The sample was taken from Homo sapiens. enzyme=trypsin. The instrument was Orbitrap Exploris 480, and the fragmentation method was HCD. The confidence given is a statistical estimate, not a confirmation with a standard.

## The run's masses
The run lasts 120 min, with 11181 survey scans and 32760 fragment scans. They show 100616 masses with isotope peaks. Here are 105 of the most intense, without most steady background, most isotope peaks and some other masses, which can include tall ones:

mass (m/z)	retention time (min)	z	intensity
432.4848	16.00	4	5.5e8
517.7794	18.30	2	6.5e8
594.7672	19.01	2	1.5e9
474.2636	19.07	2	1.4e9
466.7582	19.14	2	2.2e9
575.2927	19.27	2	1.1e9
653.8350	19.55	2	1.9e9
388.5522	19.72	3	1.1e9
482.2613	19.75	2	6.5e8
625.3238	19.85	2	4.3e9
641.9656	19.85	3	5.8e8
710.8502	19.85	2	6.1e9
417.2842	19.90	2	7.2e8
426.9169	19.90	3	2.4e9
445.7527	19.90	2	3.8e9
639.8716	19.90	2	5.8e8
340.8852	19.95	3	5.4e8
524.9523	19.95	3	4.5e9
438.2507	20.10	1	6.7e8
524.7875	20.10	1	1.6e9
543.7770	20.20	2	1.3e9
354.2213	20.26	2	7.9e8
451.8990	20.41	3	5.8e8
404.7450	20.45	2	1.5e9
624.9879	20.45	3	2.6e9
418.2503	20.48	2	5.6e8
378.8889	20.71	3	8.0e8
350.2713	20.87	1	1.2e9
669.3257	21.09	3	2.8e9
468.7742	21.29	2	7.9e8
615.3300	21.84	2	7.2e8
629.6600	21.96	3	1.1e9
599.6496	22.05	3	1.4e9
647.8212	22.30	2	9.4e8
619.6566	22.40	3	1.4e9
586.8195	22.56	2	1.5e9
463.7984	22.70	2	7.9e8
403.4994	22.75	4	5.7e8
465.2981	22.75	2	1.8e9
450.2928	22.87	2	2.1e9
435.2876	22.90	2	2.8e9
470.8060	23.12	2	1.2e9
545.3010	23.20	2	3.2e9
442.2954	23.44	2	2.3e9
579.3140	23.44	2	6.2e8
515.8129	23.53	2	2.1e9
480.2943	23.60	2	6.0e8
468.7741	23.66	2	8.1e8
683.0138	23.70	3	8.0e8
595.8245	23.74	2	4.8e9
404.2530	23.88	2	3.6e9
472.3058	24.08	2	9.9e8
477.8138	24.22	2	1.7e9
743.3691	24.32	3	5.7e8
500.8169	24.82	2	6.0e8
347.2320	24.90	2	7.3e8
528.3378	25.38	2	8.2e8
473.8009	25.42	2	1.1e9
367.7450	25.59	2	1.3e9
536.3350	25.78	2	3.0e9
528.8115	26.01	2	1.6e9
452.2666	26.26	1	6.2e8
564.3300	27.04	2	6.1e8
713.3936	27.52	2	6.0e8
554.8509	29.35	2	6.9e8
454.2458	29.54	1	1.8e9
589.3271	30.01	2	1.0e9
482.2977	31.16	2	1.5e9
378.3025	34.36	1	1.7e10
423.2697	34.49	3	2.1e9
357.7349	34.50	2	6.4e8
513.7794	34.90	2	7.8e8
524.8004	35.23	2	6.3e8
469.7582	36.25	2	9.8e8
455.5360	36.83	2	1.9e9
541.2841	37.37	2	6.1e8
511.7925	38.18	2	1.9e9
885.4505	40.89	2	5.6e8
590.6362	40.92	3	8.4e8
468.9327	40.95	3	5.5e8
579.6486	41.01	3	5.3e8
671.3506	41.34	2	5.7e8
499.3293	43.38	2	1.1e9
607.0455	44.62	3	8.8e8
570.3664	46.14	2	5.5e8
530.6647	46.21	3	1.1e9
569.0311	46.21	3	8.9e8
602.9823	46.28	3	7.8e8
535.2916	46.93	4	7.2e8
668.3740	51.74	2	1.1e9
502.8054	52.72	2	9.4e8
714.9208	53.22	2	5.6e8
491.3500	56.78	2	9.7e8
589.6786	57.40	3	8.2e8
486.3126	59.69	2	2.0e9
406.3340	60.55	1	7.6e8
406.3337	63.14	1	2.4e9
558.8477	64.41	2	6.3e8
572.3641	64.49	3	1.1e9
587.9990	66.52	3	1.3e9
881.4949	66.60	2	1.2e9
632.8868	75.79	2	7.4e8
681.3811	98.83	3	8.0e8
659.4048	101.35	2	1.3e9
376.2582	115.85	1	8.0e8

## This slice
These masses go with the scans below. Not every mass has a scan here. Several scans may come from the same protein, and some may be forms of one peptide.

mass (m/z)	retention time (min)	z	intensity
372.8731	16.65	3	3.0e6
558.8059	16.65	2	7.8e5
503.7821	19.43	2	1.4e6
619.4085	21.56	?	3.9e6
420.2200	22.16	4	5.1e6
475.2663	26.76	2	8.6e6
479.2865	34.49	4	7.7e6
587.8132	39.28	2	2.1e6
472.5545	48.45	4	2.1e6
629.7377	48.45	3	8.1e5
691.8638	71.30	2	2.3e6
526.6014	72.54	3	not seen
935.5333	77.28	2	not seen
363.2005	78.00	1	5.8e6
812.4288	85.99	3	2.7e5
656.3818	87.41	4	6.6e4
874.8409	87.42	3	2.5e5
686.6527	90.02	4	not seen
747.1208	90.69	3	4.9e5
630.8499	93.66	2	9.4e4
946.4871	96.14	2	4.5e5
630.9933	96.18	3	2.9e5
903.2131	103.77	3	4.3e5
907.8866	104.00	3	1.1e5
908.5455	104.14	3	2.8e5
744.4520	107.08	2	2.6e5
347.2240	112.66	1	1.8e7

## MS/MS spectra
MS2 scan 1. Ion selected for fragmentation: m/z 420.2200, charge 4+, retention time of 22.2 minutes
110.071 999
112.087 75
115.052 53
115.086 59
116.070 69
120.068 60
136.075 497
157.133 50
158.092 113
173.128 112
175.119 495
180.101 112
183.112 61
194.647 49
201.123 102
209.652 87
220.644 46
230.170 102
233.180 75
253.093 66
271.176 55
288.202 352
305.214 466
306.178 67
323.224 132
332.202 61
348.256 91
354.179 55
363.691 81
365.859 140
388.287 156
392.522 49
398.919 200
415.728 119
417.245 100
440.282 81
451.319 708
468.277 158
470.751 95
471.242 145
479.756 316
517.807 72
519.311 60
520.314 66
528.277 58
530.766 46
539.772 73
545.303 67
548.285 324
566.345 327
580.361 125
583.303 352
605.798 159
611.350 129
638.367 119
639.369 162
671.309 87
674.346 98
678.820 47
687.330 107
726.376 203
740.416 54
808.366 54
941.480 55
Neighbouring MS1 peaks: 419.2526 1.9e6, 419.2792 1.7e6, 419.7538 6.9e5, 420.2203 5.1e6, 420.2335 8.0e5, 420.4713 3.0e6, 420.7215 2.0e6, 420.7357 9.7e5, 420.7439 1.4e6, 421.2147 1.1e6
Proposed peptides:
1. [TMTpro]-YDHQREQELR (confidence 99%)
From: Calponin-1 (CNN1, P51911)
Assignments:
110.071 immonium H
112.087 immonium R-NH3
136.075 immonium Y
158.092 y1-NH3+
175.119 y1+
253.093 int. DH
271.176 y2-NH3+
288.202 y2+
305.214 cleaved tag
365.859 y8+++
415.728 y6++
417.245 y3+
440.282 a1+
468.277 b1+
470.751 y7-H2O++
471.242 y7-NH3++
479.756 y7++
528.277 y4-NH3+
539.772 y8-NH3++
545.303 y4+
548.285 y8++
583.303 b2+
605.798 y9++
674.346 y5+
941.480 y7-NH3+

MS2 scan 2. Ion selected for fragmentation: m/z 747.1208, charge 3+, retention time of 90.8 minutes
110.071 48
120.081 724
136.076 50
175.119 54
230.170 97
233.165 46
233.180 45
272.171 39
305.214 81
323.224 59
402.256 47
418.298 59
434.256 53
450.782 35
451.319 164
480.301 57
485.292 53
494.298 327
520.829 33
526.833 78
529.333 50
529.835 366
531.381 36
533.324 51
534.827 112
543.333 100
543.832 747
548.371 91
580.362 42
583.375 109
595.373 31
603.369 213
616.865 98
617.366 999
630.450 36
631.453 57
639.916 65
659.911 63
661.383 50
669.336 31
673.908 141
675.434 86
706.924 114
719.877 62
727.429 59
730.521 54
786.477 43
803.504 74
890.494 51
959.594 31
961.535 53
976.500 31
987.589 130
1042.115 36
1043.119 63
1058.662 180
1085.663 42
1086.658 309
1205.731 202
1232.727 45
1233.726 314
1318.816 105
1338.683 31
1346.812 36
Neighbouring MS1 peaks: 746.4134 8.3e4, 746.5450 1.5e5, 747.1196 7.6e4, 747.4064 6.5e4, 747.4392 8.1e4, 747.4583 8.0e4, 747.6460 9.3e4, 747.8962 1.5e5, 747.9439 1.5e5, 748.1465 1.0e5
Proposed peptides:
1. [TMTpro]-SK[TMTpro]VELIAYFEK[TMTpro] (confidence 99%)
From: Isoform B of Methyl-CpG-binding protein 2 (MECP2, P51608-2) (or a close relative)
Assignments:
120.081 immonium F
136.076 immonium Y
305.214 cleaved tag
451.319 y1+
526.833 b4++
580.362 y2+
583.375 b5++
639.916 b6++
675.434 b7++
727.429 y3+
890.494 y4+
961.535 y5+

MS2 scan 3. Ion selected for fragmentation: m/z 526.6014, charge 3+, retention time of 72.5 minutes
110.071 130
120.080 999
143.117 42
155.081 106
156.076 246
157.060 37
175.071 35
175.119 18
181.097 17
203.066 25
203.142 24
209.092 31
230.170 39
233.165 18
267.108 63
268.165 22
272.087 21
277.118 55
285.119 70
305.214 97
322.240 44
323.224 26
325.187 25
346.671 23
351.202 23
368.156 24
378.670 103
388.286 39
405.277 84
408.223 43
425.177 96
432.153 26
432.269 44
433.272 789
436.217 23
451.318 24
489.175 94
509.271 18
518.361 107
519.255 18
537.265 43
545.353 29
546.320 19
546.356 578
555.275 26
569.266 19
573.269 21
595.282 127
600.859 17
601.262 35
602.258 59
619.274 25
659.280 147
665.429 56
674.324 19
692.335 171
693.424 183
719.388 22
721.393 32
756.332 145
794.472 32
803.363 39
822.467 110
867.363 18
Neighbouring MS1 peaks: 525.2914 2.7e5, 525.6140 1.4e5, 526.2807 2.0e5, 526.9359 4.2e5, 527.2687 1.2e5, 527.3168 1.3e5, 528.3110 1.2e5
Proposed peptides:
1. [TMTpro]-QIFEPGLGM[Oxidation]EH (confidence 99%)
From: Calponin-1 (CNN1, P51911)
Assignments:
110.071 immonium H
120.080 immonium F
155.081 int. PG
156.076 y1+
267.108 y2-H2O+
268.165 int. PGL
277.118 int. FE
285.119 y2+
305.214 cleaved tag
325.187 int. PGLG
346.671 y7-CH4SO++
368.156 y3-CH4SO+
378.670 y7++
405.277 a1+
425.177 y4-CH4SO+
432.153 y3+
433.272 b1+
489.175 y4+
518.361 a2+
546.356 b2+
573.269 y10++
595.282 y6-CH4SO+
601.262 int. PGLGM[Oxidation]E
602.258 y5+
659.280 y6+
665.429 a3+
692.335 y7-CH4SO+
693.424 b3+
756.332 y7+
794.472 a4+
822.467 b4+
867.363 y8-H2O+

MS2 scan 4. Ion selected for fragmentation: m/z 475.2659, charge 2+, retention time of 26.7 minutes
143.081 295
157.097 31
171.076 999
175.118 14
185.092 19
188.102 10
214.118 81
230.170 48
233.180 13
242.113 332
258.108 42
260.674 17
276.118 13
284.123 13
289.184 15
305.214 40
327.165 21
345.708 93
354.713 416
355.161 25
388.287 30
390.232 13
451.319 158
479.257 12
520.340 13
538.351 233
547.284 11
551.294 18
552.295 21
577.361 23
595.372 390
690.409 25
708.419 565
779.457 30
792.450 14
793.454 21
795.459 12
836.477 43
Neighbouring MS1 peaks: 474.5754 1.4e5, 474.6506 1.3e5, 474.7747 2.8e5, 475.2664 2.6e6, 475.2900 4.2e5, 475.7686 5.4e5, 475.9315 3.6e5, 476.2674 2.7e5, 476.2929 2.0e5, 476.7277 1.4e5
Proposed peptides:
1. GPDAASK[TMTpro] (confidence 55%)
2. something unlisted (confidence 45%)
From: 26S proteasome regulatory subunit 4 (PSMC1, P62191), if the peptide is right
Assignments:
242.113 a3+
305.214 cleaved tag
451.319 y1+
520.340 y2-H2O+
538.351 y2+
795.459 y5+

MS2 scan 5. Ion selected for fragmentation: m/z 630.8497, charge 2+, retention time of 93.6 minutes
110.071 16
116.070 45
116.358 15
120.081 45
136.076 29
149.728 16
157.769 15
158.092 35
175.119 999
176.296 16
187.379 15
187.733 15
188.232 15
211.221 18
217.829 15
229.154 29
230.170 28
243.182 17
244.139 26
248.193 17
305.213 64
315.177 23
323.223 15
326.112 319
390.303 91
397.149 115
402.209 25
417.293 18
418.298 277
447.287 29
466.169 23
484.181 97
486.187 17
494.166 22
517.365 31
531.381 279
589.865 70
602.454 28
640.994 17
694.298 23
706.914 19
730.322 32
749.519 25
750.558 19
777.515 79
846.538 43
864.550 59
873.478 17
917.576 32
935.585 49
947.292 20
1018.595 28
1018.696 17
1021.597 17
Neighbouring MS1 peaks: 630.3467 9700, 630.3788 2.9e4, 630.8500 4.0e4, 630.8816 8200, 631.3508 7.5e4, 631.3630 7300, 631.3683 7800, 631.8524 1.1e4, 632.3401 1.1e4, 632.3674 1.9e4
Proposed peptides:
1. [TMTpro]-IIVFSAC[Trioxidation]R (confidence 90%)
From: Rho GTPase-activating protein 1 (ARHGAP1, Q07960)
Assignments:
120.081 immonium F
158.092 y1-NH3+
175.119 y1+
305.213 cleaved tag
326.112 y2+
390.303 a1+
397.149 y3+
418.298 b1+
466.169 y4-H2O+
484.181 y4+
531.381 b2+
602.454 a3+
730.322 y6+
749.519 a4+
777.515 b4+
846.538 b5-H2O+
864.550 b5+
917.576 b6-H2O+
935.585 b6+

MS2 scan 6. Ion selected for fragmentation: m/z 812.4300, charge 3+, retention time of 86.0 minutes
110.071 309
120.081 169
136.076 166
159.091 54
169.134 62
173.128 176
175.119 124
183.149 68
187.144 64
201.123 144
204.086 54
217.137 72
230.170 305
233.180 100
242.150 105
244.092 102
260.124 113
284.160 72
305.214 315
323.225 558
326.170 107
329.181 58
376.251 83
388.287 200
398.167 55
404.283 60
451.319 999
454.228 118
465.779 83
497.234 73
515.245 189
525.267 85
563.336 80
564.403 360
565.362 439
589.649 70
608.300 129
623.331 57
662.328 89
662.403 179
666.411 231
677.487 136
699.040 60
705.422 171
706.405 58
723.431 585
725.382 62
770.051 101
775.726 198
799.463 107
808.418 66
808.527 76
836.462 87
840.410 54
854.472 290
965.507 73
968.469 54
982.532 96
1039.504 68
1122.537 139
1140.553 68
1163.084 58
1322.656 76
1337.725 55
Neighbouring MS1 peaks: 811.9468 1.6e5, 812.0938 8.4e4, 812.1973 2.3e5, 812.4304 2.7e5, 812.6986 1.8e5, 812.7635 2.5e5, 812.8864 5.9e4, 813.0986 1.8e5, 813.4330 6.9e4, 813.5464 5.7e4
Proposed peptides:
1. LGTDQPLDQATISLQMGTNK[TMTpro] (confidence 99%)
From: Calponin-1 (CNN1, P51911)
Assignments:
305.214 cleaved tag
326.170 int. PLD
329.181 int. SLQ
451.319 y1+
454.228 int. DQPL
497.234 b5-H2O+
515.245 b5+
525.267 int. PLDQA
565.362 y2+
666.411 y3+
705.422 y4-H2O+
706.405 y4-NH3+
723.431 y4+
725.382 b7+
836.462 y5-H2O+
840.410 b8+
854.472 y5+
965.507 y6-NH3+
968.469 b9+
982.532 y6+
1039.504 b10+
1122.537 b11-H2O+
1140.553 b11+
1322.656 b13-H2O+

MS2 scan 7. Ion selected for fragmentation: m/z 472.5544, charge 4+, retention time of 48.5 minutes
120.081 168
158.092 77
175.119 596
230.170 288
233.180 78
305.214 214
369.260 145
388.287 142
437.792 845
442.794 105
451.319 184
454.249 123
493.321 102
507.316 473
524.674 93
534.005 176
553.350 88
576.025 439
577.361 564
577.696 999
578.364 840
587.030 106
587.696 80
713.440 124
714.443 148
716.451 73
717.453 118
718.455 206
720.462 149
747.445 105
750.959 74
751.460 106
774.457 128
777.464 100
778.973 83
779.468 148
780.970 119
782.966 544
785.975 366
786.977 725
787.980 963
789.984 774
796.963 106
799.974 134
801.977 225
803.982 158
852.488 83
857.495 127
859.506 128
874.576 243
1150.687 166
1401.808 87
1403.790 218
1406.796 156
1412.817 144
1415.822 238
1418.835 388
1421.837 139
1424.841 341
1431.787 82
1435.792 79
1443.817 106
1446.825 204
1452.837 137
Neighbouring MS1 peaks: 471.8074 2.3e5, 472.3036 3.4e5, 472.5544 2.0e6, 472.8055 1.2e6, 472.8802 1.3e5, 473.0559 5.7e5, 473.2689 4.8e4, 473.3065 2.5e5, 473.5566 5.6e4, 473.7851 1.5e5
Proposed peptides:
1. [TMTpro]-K[TMTpro]FEPGK[TMTpro]LR (confidence 98%)
From: Calponin-1 (CNN1, P51911)
Assignments:
120.081 immonium F
158.092 y1-NH3+
175.119 y1+
305.214 cleaved tag
369.260 b1++
437.792 y5++
442.794 b2++
507.316 b3++
534.005 b6+++
874.576 y5+
1150.687 y7+

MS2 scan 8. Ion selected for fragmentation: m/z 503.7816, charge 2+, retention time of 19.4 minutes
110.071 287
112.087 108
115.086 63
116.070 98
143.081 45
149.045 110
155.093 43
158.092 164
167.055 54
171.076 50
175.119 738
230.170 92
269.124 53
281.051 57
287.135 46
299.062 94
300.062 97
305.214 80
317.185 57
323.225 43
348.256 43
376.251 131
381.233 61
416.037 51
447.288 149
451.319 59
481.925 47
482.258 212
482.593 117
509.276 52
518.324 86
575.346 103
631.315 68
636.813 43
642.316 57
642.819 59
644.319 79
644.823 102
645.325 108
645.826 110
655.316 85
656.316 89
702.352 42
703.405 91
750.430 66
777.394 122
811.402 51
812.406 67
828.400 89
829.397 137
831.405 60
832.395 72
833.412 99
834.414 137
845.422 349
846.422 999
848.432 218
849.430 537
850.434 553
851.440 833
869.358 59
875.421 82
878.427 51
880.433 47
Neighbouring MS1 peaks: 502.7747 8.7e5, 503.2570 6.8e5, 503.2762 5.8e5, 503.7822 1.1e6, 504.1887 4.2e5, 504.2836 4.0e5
Proposed peptides:
1. [TMTpro]-AAAGQER (confidence 99%)
From: EH domain-binding protein 1-like protein 1 (EHBP1L1, Q8N3D4)
Assignments:
112.087 immonium R-NH3
158.092 y1-NH3+
175.119 y1+
287.135 y2-NH3+
305.214 cleaved tag
348.256 a1+
376.251 b1+
447.288 b2+
518.324 b3+
575.346 b4+
631.315 y6+
703.405 b5+

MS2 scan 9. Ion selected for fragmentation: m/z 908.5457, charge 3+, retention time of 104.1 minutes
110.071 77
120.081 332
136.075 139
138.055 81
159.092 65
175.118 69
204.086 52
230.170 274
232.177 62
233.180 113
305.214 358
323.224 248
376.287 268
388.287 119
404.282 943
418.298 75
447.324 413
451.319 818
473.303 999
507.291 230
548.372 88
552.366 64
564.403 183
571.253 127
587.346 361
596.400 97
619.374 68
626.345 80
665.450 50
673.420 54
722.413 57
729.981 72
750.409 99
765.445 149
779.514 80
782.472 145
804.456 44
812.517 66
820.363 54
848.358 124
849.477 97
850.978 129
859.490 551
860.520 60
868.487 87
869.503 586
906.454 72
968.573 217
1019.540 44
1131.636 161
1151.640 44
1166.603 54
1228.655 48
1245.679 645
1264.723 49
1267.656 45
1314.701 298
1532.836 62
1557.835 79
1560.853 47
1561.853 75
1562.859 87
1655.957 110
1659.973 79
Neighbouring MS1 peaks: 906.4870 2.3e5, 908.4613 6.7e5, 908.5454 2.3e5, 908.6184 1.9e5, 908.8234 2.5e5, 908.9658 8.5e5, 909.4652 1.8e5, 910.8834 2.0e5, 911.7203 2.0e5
Proposed peptides:
1. [TMTpro]-VLEK[TMTpro]LPGLVFLYM[Dioxidation]EK[TMTpro] (confidence 90%)
From: Prolargin (PRELP, P51888)
Assignments:
120.081 immonium F
136.075 immonium Y
305.214 cleaved tag
376.287 a1+
404.282 b1+
451.319 y1+
596.400 b5++
729.981 b8++
779.514 b9++
906.454 y4+
1019.540 y5+
1166.603 y6+
1532.836 y10+

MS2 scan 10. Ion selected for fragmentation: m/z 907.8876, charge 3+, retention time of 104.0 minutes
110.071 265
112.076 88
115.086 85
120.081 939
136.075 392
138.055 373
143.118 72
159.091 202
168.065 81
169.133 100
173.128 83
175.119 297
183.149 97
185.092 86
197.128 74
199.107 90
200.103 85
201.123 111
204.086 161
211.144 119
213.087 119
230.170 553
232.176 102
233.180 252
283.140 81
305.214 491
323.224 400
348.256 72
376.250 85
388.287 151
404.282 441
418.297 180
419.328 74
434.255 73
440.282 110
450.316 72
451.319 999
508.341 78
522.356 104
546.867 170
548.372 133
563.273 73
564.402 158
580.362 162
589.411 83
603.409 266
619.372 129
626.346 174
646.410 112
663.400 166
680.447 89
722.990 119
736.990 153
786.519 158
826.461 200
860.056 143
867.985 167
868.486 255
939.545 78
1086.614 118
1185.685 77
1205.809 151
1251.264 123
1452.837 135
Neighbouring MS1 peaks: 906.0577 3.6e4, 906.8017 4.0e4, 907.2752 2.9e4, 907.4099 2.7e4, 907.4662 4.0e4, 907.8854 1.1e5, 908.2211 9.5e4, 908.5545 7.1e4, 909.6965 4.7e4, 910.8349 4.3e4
Proposed peptides:
1. [TMTpro]-VLE[Methyl]K[TMTpro]LPGLVFLYM[Oxidation]EK[TMTpro] (confidence 85%)
2. something unlisted (confidence 15%)
From: Prolargin (PRELP, P51888)
Assignments:
120.081 immonium F
136.075 immonium Y
305.214 cleaved tag
404.282 b1+
451.319 y1+
546.867 b4++
580.362 y2+
603.409 b5++
663.400 y3-CH4SO+
680.447 b7++
736.990 b8++
786.519 b9++
826.461 y4-CH4SO+
860.056 b10++
939.545 y5-CH4SO+
1086.614 y6-CH4SO+
1185.685 y7-CH4SO+
1205.809 b5+
1452.837 y10-CH4SO+

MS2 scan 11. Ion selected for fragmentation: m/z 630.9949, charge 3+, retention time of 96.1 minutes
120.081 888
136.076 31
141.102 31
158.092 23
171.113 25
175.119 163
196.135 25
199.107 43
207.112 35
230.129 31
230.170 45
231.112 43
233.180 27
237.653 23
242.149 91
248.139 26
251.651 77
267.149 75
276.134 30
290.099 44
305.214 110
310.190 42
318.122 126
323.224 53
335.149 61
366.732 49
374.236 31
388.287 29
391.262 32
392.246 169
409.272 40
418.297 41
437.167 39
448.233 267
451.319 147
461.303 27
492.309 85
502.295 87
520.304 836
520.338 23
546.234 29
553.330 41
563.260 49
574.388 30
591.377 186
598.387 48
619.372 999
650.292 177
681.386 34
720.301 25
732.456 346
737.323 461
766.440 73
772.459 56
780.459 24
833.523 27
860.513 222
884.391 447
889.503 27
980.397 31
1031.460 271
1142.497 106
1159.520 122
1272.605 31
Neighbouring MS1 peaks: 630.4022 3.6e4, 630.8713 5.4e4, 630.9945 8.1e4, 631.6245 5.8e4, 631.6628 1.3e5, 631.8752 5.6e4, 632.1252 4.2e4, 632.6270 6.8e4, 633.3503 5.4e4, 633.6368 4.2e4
Proposed peptides:
1. [TMTpro]-SQVLQFFSSDIC[Carbamidomethyl]R (confidence 99%)
From: Platelet glycoprotein 4 (CD36, P16671)
Assignments:
120.081 immonium F
158.092 y1-NH3+
175.119 y1+
242.149 int. LQ
248.139 int. QF-CO
276.134 int. QF
290.099 int. SSD
305.214 cleaved tag
318.122 y2-NH3+
335.149 y2+
392.246 b1+
437.167 int. FSSD
448.233 y3+
492.309 a2+
502.295 b2-H2O+
520.304 b2+
546.234 y4-NH3+
563.260 y4+
591.377 a3+
619.372 b3+
650.292 y5+
720.301 y6-NH3+
732.456 b4+
737.323 y6+
860.513 b5+
884.391 y7+
1031.460 y8+
1142.497 y9-NH3+
1159.520 y9+
1272.605 y10+

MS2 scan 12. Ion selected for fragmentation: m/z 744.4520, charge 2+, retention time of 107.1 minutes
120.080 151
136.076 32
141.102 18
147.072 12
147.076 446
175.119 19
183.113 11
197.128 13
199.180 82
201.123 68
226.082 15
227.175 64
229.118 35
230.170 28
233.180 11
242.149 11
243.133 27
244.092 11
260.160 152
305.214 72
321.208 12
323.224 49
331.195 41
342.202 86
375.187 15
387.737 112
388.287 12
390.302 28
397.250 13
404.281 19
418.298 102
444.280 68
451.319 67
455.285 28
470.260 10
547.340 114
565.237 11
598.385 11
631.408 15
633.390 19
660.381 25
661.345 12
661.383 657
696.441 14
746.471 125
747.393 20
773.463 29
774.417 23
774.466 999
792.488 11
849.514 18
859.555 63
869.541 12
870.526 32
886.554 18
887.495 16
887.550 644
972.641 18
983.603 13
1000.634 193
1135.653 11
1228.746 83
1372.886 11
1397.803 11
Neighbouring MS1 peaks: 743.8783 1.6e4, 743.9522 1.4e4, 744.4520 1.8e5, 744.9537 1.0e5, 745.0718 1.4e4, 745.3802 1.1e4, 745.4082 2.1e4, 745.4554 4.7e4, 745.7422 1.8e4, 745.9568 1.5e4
Proposed peptides:
1. [TMTpro]-LENLLLLDLQ (confidence 99%)
From: Prolargin (PRELP, P51888)
Assignments:
147.076 y1+
199.180 int. LL-CO
201.123 int. LD-CO
226.082 int. EN-H2O
227.175 int. LL
229.118 int. LD
242.149 y2-H2O+
243.133 y2-NH3+
244.092 int. EN
260.160 y2+
305.214 cleaved tag
342.202 int. LLD
375.187 y3+
390.302 a1+
418.298 b1+
455.285 int. LLLD
470.260 y4-H2O+
547.340 b2+
633.390 a3+
661.383 b3+
746.471 a4+
774.466 b4+
859.555 a5+
869.541 b5-H2O+
870.526 b5-NH3+
887.550 b5+
972.641 a6+
983.603 b6-NH3+
1000.634 b6+
1228.746 b8+

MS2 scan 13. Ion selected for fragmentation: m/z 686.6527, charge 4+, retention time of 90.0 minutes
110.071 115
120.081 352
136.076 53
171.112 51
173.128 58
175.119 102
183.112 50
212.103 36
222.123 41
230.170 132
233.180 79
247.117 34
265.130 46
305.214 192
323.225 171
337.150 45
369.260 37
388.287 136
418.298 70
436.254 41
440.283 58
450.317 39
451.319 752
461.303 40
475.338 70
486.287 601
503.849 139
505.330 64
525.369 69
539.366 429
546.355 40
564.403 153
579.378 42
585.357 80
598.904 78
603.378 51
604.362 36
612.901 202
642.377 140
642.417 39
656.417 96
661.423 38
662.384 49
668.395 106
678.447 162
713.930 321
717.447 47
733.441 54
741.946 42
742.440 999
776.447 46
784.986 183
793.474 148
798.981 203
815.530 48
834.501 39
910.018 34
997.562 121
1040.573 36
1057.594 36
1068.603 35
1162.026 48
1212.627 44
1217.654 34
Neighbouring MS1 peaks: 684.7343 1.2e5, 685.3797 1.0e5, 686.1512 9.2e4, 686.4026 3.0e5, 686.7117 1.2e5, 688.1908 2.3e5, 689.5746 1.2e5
Proposed peptides: no confident match

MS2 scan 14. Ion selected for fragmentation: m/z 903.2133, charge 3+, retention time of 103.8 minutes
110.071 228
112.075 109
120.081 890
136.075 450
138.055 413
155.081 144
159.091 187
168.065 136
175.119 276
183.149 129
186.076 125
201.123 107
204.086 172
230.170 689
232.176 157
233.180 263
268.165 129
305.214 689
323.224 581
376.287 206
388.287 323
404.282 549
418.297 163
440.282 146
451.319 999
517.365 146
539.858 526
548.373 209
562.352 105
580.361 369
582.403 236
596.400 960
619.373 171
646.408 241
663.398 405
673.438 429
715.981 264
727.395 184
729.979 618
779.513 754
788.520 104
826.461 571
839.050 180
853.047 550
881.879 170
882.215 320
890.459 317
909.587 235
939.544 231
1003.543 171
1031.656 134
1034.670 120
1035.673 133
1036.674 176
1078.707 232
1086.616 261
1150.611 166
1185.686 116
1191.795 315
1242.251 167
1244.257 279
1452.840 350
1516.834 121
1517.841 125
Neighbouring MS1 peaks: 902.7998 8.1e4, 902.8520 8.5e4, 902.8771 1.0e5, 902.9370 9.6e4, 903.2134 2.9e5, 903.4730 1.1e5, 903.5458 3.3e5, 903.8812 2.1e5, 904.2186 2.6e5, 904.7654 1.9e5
Relative to scan 10, the neutral mass is about 14.02 Da lighter. Shared peaks include scan 10's b1+, y1+ and y2+. Shifted by that mass, divided by the ion's charge: scan 10's b4++ to 539.858, b5+ to 1191.795, b5++ to 596.400, b7++ to 673.438, b8++ to 729.979.
Proposed peptides:
1. [TMTpro]-VLEK[TMTpro]LPGLVFLYM[Oxidation]EK[TMTpro] (confidence 99%)
From: Prolargin (PRELP, P51888)
Assignments:
120.081 immonium F
136.075 immonium Y
155.081 int. PG
268.165 int. LPG
305.214 cleaved tag
376.287 a1+
404.282 b1+
451.319 y1+
517.365 b2+
539.858 b4++
562.352 y2-H2O+
580.361 y2+
596.400 b5++
646.408 b3+
663.398 y3-CH4SO+
673.438 b7++
727.395 y3+
729.979 b8++
779.513 b9++
788.520 int. LEK[TMTpro]L
826.461 y4-CH4SO+
853.047 b10++
881.879 prec-CH4SO+++
882.215 prec-CH4SO+++ isotope
890.459 y4+
909.587 b11++
939.544 y5-CH4SO+
1003.543 y5+
1078.707 b4+
1086.616 y6-CH4SO+
1150.611 y6+
1185.686 y7-CH4SO+
1191.795 b5+
1452.840 y10-CH4SO+
1516.834 y10+
1517.841 y10+ isotope

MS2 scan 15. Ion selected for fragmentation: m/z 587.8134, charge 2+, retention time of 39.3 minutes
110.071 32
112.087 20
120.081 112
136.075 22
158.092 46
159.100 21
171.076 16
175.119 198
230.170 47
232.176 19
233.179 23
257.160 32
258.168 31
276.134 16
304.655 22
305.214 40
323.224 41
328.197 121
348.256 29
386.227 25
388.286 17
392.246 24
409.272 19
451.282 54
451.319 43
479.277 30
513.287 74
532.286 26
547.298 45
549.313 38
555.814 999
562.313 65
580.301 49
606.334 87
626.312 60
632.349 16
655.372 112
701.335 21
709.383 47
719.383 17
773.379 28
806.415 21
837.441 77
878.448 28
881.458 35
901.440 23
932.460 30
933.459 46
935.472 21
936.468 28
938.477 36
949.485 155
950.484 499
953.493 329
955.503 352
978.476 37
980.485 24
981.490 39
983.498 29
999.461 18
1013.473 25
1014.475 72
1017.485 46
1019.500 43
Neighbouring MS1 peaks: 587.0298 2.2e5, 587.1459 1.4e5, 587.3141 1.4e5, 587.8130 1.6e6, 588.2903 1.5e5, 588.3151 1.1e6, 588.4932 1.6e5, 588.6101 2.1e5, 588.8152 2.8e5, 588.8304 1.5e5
Proposed peptides:
1. [TMTpro]-SSM[Oxidation]FQVR (confidence 90%)
From: Platelet glycoprotein 4 (CD36, P16671)
Assignments:
112.087 immonium R-NH3
120.081 immonium F
158.092 y1-NH3+
175.119 y1+
257.160 y2-NH3+
305.214 cleaved tag
392.246 b1+
451.282 a2+
479.277 b2+
532.286 y4-NH3+
549.313 y4+
555.814 prec-CH4SO++
562.313 b3-CH4SO+
626.312 b3+
632.349 y5-CH4SO+
709.383 b4-CH4SO+
719.383 y6-CH4SO+
773.379 b4+
837.441 b5-CH4SO+
901.440 b5+

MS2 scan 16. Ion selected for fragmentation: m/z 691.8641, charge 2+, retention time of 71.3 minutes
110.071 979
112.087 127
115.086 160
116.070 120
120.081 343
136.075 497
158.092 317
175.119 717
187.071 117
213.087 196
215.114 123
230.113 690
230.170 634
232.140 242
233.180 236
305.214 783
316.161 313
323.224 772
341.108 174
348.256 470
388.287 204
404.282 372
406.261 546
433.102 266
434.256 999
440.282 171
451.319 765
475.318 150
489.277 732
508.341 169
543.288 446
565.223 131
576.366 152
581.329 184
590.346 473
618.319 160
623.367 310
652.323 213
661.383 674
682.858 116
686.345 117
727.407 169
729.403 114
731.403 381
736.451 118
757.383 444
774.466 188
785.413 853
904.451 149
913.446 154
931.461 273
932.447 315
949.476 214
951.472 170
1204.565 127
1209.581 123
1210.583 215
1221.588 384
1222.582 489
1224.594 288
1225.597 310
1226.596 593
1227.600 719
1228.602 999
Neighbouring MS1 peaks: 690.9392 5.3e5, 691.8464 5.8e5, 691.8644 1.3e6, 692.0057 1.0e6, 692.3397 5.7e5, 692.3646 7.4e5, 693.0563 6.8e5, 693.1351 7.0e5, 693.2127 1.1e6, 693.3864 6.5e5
Proposed peptides:
1. [TMTpro]-EW[Dioxidation]IEGVTGR (confidence 90%)
From: Calponin-1 (CNN1, P51911)
Assignments:
112.087 immonium R-NH3
158.092 y1-NH3+
175.119 y1+
215.114 y2-NH3+
232.140 y2+
305.214 cleaved tag
316.161 y3-NH3+
406.261 a1+
434.256 b1+
489.277 y5+
618.319 y6+
652.323 b2+
682.858 prec-H2O++
731.403 y7+
931.461 y8-H2O+
932.447 y8-NH3+
949.476 y8+
951.472 b5+

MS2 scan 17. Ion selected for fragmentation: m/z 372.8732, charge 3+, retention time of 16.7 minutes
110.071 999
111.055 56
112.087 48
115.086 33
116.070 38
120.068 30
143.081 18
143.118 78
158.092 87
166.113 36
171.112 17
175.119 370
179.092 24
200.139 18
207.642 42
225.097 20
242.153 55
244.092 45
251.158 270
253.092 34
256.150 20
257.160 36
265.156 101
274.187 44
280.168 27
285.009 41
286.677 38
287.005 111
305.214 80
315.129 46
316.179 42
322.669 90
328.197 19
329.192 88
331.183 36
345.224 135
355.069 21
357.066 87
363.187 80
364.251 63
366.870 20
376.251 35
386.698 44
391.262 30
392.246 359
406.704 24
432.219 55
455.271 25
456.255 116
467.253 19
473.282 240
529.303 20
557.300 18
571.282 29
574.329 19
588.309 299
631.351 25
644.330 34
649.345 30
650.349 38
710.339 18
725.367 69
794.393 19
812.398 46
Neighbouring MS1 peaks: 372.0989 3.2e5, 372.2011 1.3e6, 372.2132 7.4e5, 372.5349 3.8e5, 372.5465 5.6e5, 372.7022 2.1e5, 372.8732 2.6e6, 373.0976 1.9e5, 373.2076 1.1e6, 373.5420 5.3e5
Proposed peptides:
1. [TMTpro]-SHDQAVR (confidence 99%)
From: Leukotriene A-4 hydrolase (LTA4H, P09960)
Assignments:
110.071 immonium H
112.087 immonium R-NH3
143.118 int. AV-CO
158.092 y1-NH3+
171.112 int. AV
175.119 y1+
225.097 int. HD-CO
244.092 int. DQ
253.092 int. HD
256.150 b2-H2O++
257.160 y2-NH3+
265.156 b2++
274.187 y2+
305.214 cleaved tag
315.129 int. DQA
322.669 b3++
328.197 y3-NH3+
345.224 y3+
363.187 y6++
364.251 a1+
366.870 prec-H2O+++
386.698 b4++
392.246 b1+
455.271 y4-H2O+
456.255 y4-NH3+
473.282 y4+
529.303 b2+
571.282 y5-NH3+
588.309 y5+
644.330 b3+
725.367 y6+

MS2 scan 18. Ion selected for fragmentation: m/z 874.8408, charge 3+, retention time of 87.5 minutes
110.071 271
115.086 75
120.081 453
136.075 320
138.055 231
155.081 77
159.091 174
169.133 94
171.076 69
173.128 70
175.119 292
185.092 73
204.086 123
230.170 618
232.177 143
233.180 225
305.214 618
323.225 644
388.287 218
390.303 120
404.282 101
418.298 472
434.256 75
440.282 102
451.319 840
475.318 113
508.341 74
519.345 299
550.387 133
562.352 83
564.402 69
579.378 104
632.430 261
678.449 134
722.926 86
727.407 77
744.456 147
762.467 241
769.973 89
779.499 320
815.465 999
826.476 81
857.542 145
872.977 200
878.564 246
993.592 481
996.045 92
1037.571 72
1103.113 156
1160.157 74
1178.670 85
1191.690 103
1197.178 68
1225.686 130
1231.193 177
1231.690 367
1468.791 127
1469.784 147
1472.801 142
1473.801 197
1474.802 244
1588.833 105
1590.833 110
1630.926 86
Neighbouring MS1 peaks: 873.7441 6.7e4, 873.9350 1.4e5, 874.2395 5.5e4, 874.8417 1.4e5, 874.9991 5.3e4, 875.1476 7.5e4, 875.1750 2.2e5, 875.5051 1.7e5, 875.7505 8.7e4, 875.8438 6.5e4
Proposed peptides:
1. [TMTpro]-LTLFVN[Deamidated]GQPRPLESSQVK[TMTpro] (confidence 99%)
From: Protein TFG (TFG, Q92734)
Assignments:
120.081 immonium F
305.214 cleaved tag
390.303 a1+
418.298 b1+
451.319 y1+
519.345 b2+
550.387 y2+
632.430 b3+
678.449 y3+
722.926 y10++
779.499 b4+
815.465 y12++
872.977 y13++
878.564 b5+
993.592 b6+
996.045 y15++
1103.113 y17++
1178.670 b8+
1191.690 y8+

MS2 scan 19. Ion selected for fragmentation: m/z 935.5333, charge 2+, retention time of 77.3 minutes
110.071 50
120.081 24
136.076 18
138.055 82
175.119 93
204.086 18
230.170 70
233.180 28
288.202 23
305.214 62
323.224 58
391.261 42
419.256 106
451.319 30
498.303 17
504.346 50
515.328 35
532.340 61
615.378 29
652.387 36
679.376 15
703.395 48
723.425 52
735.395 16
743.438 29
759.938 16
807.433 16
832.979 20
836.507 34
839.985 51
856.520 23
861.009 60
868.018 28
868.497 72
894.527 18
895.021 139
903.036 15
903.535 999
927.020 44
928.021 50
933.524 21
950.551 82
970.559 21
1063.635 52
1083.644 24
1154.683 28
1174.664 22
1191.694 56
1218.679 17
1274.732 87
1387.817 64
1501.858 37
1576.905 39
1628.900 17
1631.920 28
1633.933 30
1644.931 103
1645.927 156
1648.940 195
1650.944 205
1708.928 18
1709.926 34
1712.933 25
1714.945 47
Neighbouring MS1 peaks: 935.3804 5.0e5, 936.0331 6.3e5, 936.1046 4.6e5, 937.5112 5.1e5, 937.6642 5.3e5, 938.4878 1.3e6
Proposed peptides:
1. [TMTpro]-NLM[Oxidation]QLNLAHNILR (confidence 99%)
From: Prolargin (PRELP, P51888)
Assignments:
110.071 immonium H
175.119 y1+
288.202 y2+
305.214 cleaved tag
391.261 a1+
419.256 b1+
498.303 y4-NH3+
504.346 a2+
515.328 y4+
532.340 b2+
615.378 b3-CH4SO+
652.387 y5+
679.376 b3+
723.425 y6+
735.395 b10++
743.438 b4-CH4SO+
807.433 b4+
836.507 y7+
856.520 b5-CH4SO+
903.535 prec-CH4SO++
927.020 prec-NH3++
933.524 y8-NH3+
950.551 y8+
970.559 b6-CH4SO+
1063.635 y9+
1083.644 b7-CH4SO+
1154.683 b8-CH4SO+
1174.664 y10-NH3+
1191.694 y10+
1218.679 b8+
1274.732 y11-CH4SO+
1387.817 y12-CH4SO+

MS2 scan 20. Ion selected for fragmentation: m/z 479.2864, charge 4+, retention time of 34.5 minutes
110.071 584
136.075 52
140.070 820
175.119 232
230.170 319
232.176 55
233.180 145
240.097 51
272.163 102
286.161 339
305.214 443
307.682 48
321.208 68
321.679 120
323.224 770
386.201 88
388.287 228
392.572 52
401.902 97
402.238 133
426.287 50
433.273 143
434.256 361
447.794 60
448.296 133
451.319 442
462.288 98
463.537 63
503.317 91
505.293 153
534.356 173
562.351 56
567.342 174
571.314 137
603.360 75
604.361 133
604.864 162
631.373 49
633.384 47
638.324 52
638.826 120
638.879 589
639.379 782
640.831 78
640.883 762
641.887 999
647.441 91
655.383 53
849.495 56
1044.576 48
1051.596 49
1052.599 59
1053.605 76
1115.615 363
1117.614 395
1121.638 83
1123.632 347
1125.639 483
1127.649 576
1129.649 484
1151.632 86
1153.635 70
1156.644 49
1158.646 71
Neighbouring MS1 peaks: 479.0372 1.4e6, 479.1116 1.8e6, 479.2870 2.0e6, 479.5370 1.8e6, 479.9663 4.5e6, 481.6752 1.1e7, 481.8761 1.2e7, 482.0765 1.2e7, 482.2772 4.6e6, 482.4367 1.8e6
Proposed peptides:
1. [TMTpro]-EHAEK[TMTpro]LM[Oxidation]K[TMTpro] (confidence 99%)
From: Ferritin heavy chain (FTH1, P02794)
Assignments:
110.071 immonium H
286.161 b2++
305.214 cleaved tag
321.679 b3++
386.201 b4++
401.902 b5+++
402.238 b5+++ isotope
434.256 b1+
451.319 y1+
534.356 y2-CH4SO+
571.314 b2+
647.441 y3-CH4SO+

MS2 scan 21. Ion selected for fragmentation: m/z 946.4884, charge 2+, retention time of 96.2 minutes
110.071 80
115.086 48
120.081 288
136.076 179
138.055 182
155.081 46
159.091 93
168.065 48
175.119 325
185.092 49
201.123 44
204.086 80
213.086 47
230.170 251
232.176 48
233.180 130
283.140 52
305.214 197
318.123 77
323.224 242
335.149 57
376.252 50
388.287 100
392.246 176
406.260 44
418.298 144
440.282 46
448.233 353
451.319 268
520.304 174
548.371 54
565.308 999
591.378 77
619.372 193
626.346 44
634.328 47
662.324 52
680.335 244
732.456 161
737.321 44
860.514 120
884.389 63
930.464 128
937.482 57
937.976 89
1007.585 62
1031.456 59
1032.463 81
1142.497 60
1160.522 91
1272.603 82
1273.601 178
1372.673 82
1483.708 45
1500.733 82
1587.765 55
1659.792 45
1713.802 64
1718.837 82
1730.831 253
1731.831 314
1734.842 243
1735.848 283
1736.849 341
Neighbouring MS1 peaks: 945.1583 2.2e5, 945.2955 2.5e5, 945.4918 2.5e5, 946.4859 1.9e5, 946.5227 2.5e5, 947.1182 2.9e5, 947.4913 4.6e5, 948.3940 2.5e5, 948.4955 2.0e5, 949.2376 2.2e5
Proposed peptides:
1. [TMTpro]-SQVLQFFSSDIC[Carbamidomethyl]R as its M+1 isotope (confidence 99%)
From: Platelet glycoprotein 4 (CD36, P16671)
Assignments:
120.081 immonium F
175.119 y1+
305.214 cleaved tag
318.123 y2-NH3+
335.149 y2+
392.246 b1+
448.233 y3+
520.304 b2+
591.378 a3+
619.372 b3+
732.456 b4+
737.321 y6+
860.514 b5+
884.389 y7+
937.482 prec-NH3++
937.976 prec-NH3++ isotope
1007.585 b6+
1031.456 y8+
1032.463 y8+ isotope
1142.497 y9-NH3+
1272.603 y10+
1273.601 y10+ isotope

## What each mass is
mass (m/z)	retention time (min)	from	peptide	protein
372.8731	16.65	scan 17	[TMTpro]-SHDQAVR	LTA4H
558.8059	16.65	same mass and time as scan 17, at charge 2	[TMTpro]-SHDQAVR	LTA4H
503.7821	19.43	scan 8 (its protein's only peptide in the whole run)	[TMTpro]-AAAGQER	EHBP1L1 (rests on one peptide)
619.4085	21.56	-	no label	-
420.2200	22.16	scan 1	[TMTpro]-YDHQREQELR	CNN1
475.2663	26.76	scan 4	GPDAASK[TMTpro] (uncertain)	PSMC1, if the peptide is right
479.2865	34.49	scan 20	[TMTpro]-EHAEK[TMTpro]LM[Oxidation]K[TMTpro]	FTH1
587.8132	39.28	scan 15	[TMTpro]-SSM[Oxidation]FQVR	CD36
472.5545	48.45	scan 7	[TMTpro]-K[TMTpro]FEPGK[TMTpro]LR	CNN1
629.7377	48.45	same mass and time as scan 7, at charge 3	[TMTpro]-K[TMTpro]FEPGK[TMTpro]LR	CNN1
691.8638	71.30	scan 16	[TMTpro]-EW[Dioxidation]IEGVTGR	CNN1
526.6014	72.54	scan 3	[TMTpro]-QIFEPGLGM[Oxidation]EH	CNN1
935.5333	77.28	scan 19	[TMTpro]-NLM[Oxidation]QLNLAHNILR	PRELP
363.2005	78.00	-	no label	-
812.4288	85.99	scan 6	LGTDQPLDQATISLQMGTNK[TMTpro]	CNN1
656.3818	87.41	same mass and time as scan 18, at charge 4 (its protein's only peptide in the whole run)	[TMTpro]-LTLFVN[Deamidated]GQPRPLESSQVK[TMTpro]	TFG (rests on one peptide)
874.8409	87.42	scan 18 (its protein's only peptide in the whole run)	[TMTpro]-LTLFVN[Deamidated]GQPRPLESSQVK[TMTpro]	TFG (rests on one peptide)
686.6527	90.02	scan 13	no label	-
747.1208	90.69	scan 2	[TMTpro]-SK[TMTpro]VELIAYFEK[TMTpro]	MECP2 (or a close relative)
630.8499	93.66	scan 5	[TMTpro]-IIVFSAC[Trioxidation]R	ARHGAP1
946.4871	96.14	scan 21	[TMTpro]-SQVLQFFSSDIC[Carbamidomethyl]R as its M+1 isotope	CD36
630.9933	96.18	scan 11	[TMTpro]-SQVLQFFSSDIC[Carbamidomethyl]R	CD36
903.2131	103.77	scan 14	[TMTpro]-VLEK[TMTpro]LPGLVFLYM[Oxidation]EK[TMTpro]	PRELP
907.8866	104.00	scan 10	[TMTpro]-VLE[Methyl]K[TMTpro]LPGLVFLYM[Oxidation]EK[TMTpro]	PRELP
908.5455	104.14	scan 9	[TMTpro]-VLEK[TMTpro]LPGLVFLYM[Dioxidation]EK[TMTpro]	PRELP
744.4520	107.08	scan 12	[TMTpro]-LENLLLLDLQ	PRELP
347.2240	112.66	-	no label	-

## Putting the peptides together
- Scans 1, 3, 6, 7 and 16: 5 peptides of Calponin-1 (CNN1, P51911). These scans cover residues 26-44, 151-158, 193-212 and 227-237 of its 297 residues.
- Scans 9, 10, 12, 14 and 19: 3 peptides of Prolargin (PRELP, P51888). These scans cover residues 145-159, 194-203 and 222-234 of its 382 residues.
- Scans 11, 15 and 21: 2 peptides of Platelet glycoprotein 4 (CD36, P16671). These scans cover residues 167-173 and 261-273 of its 472 residues.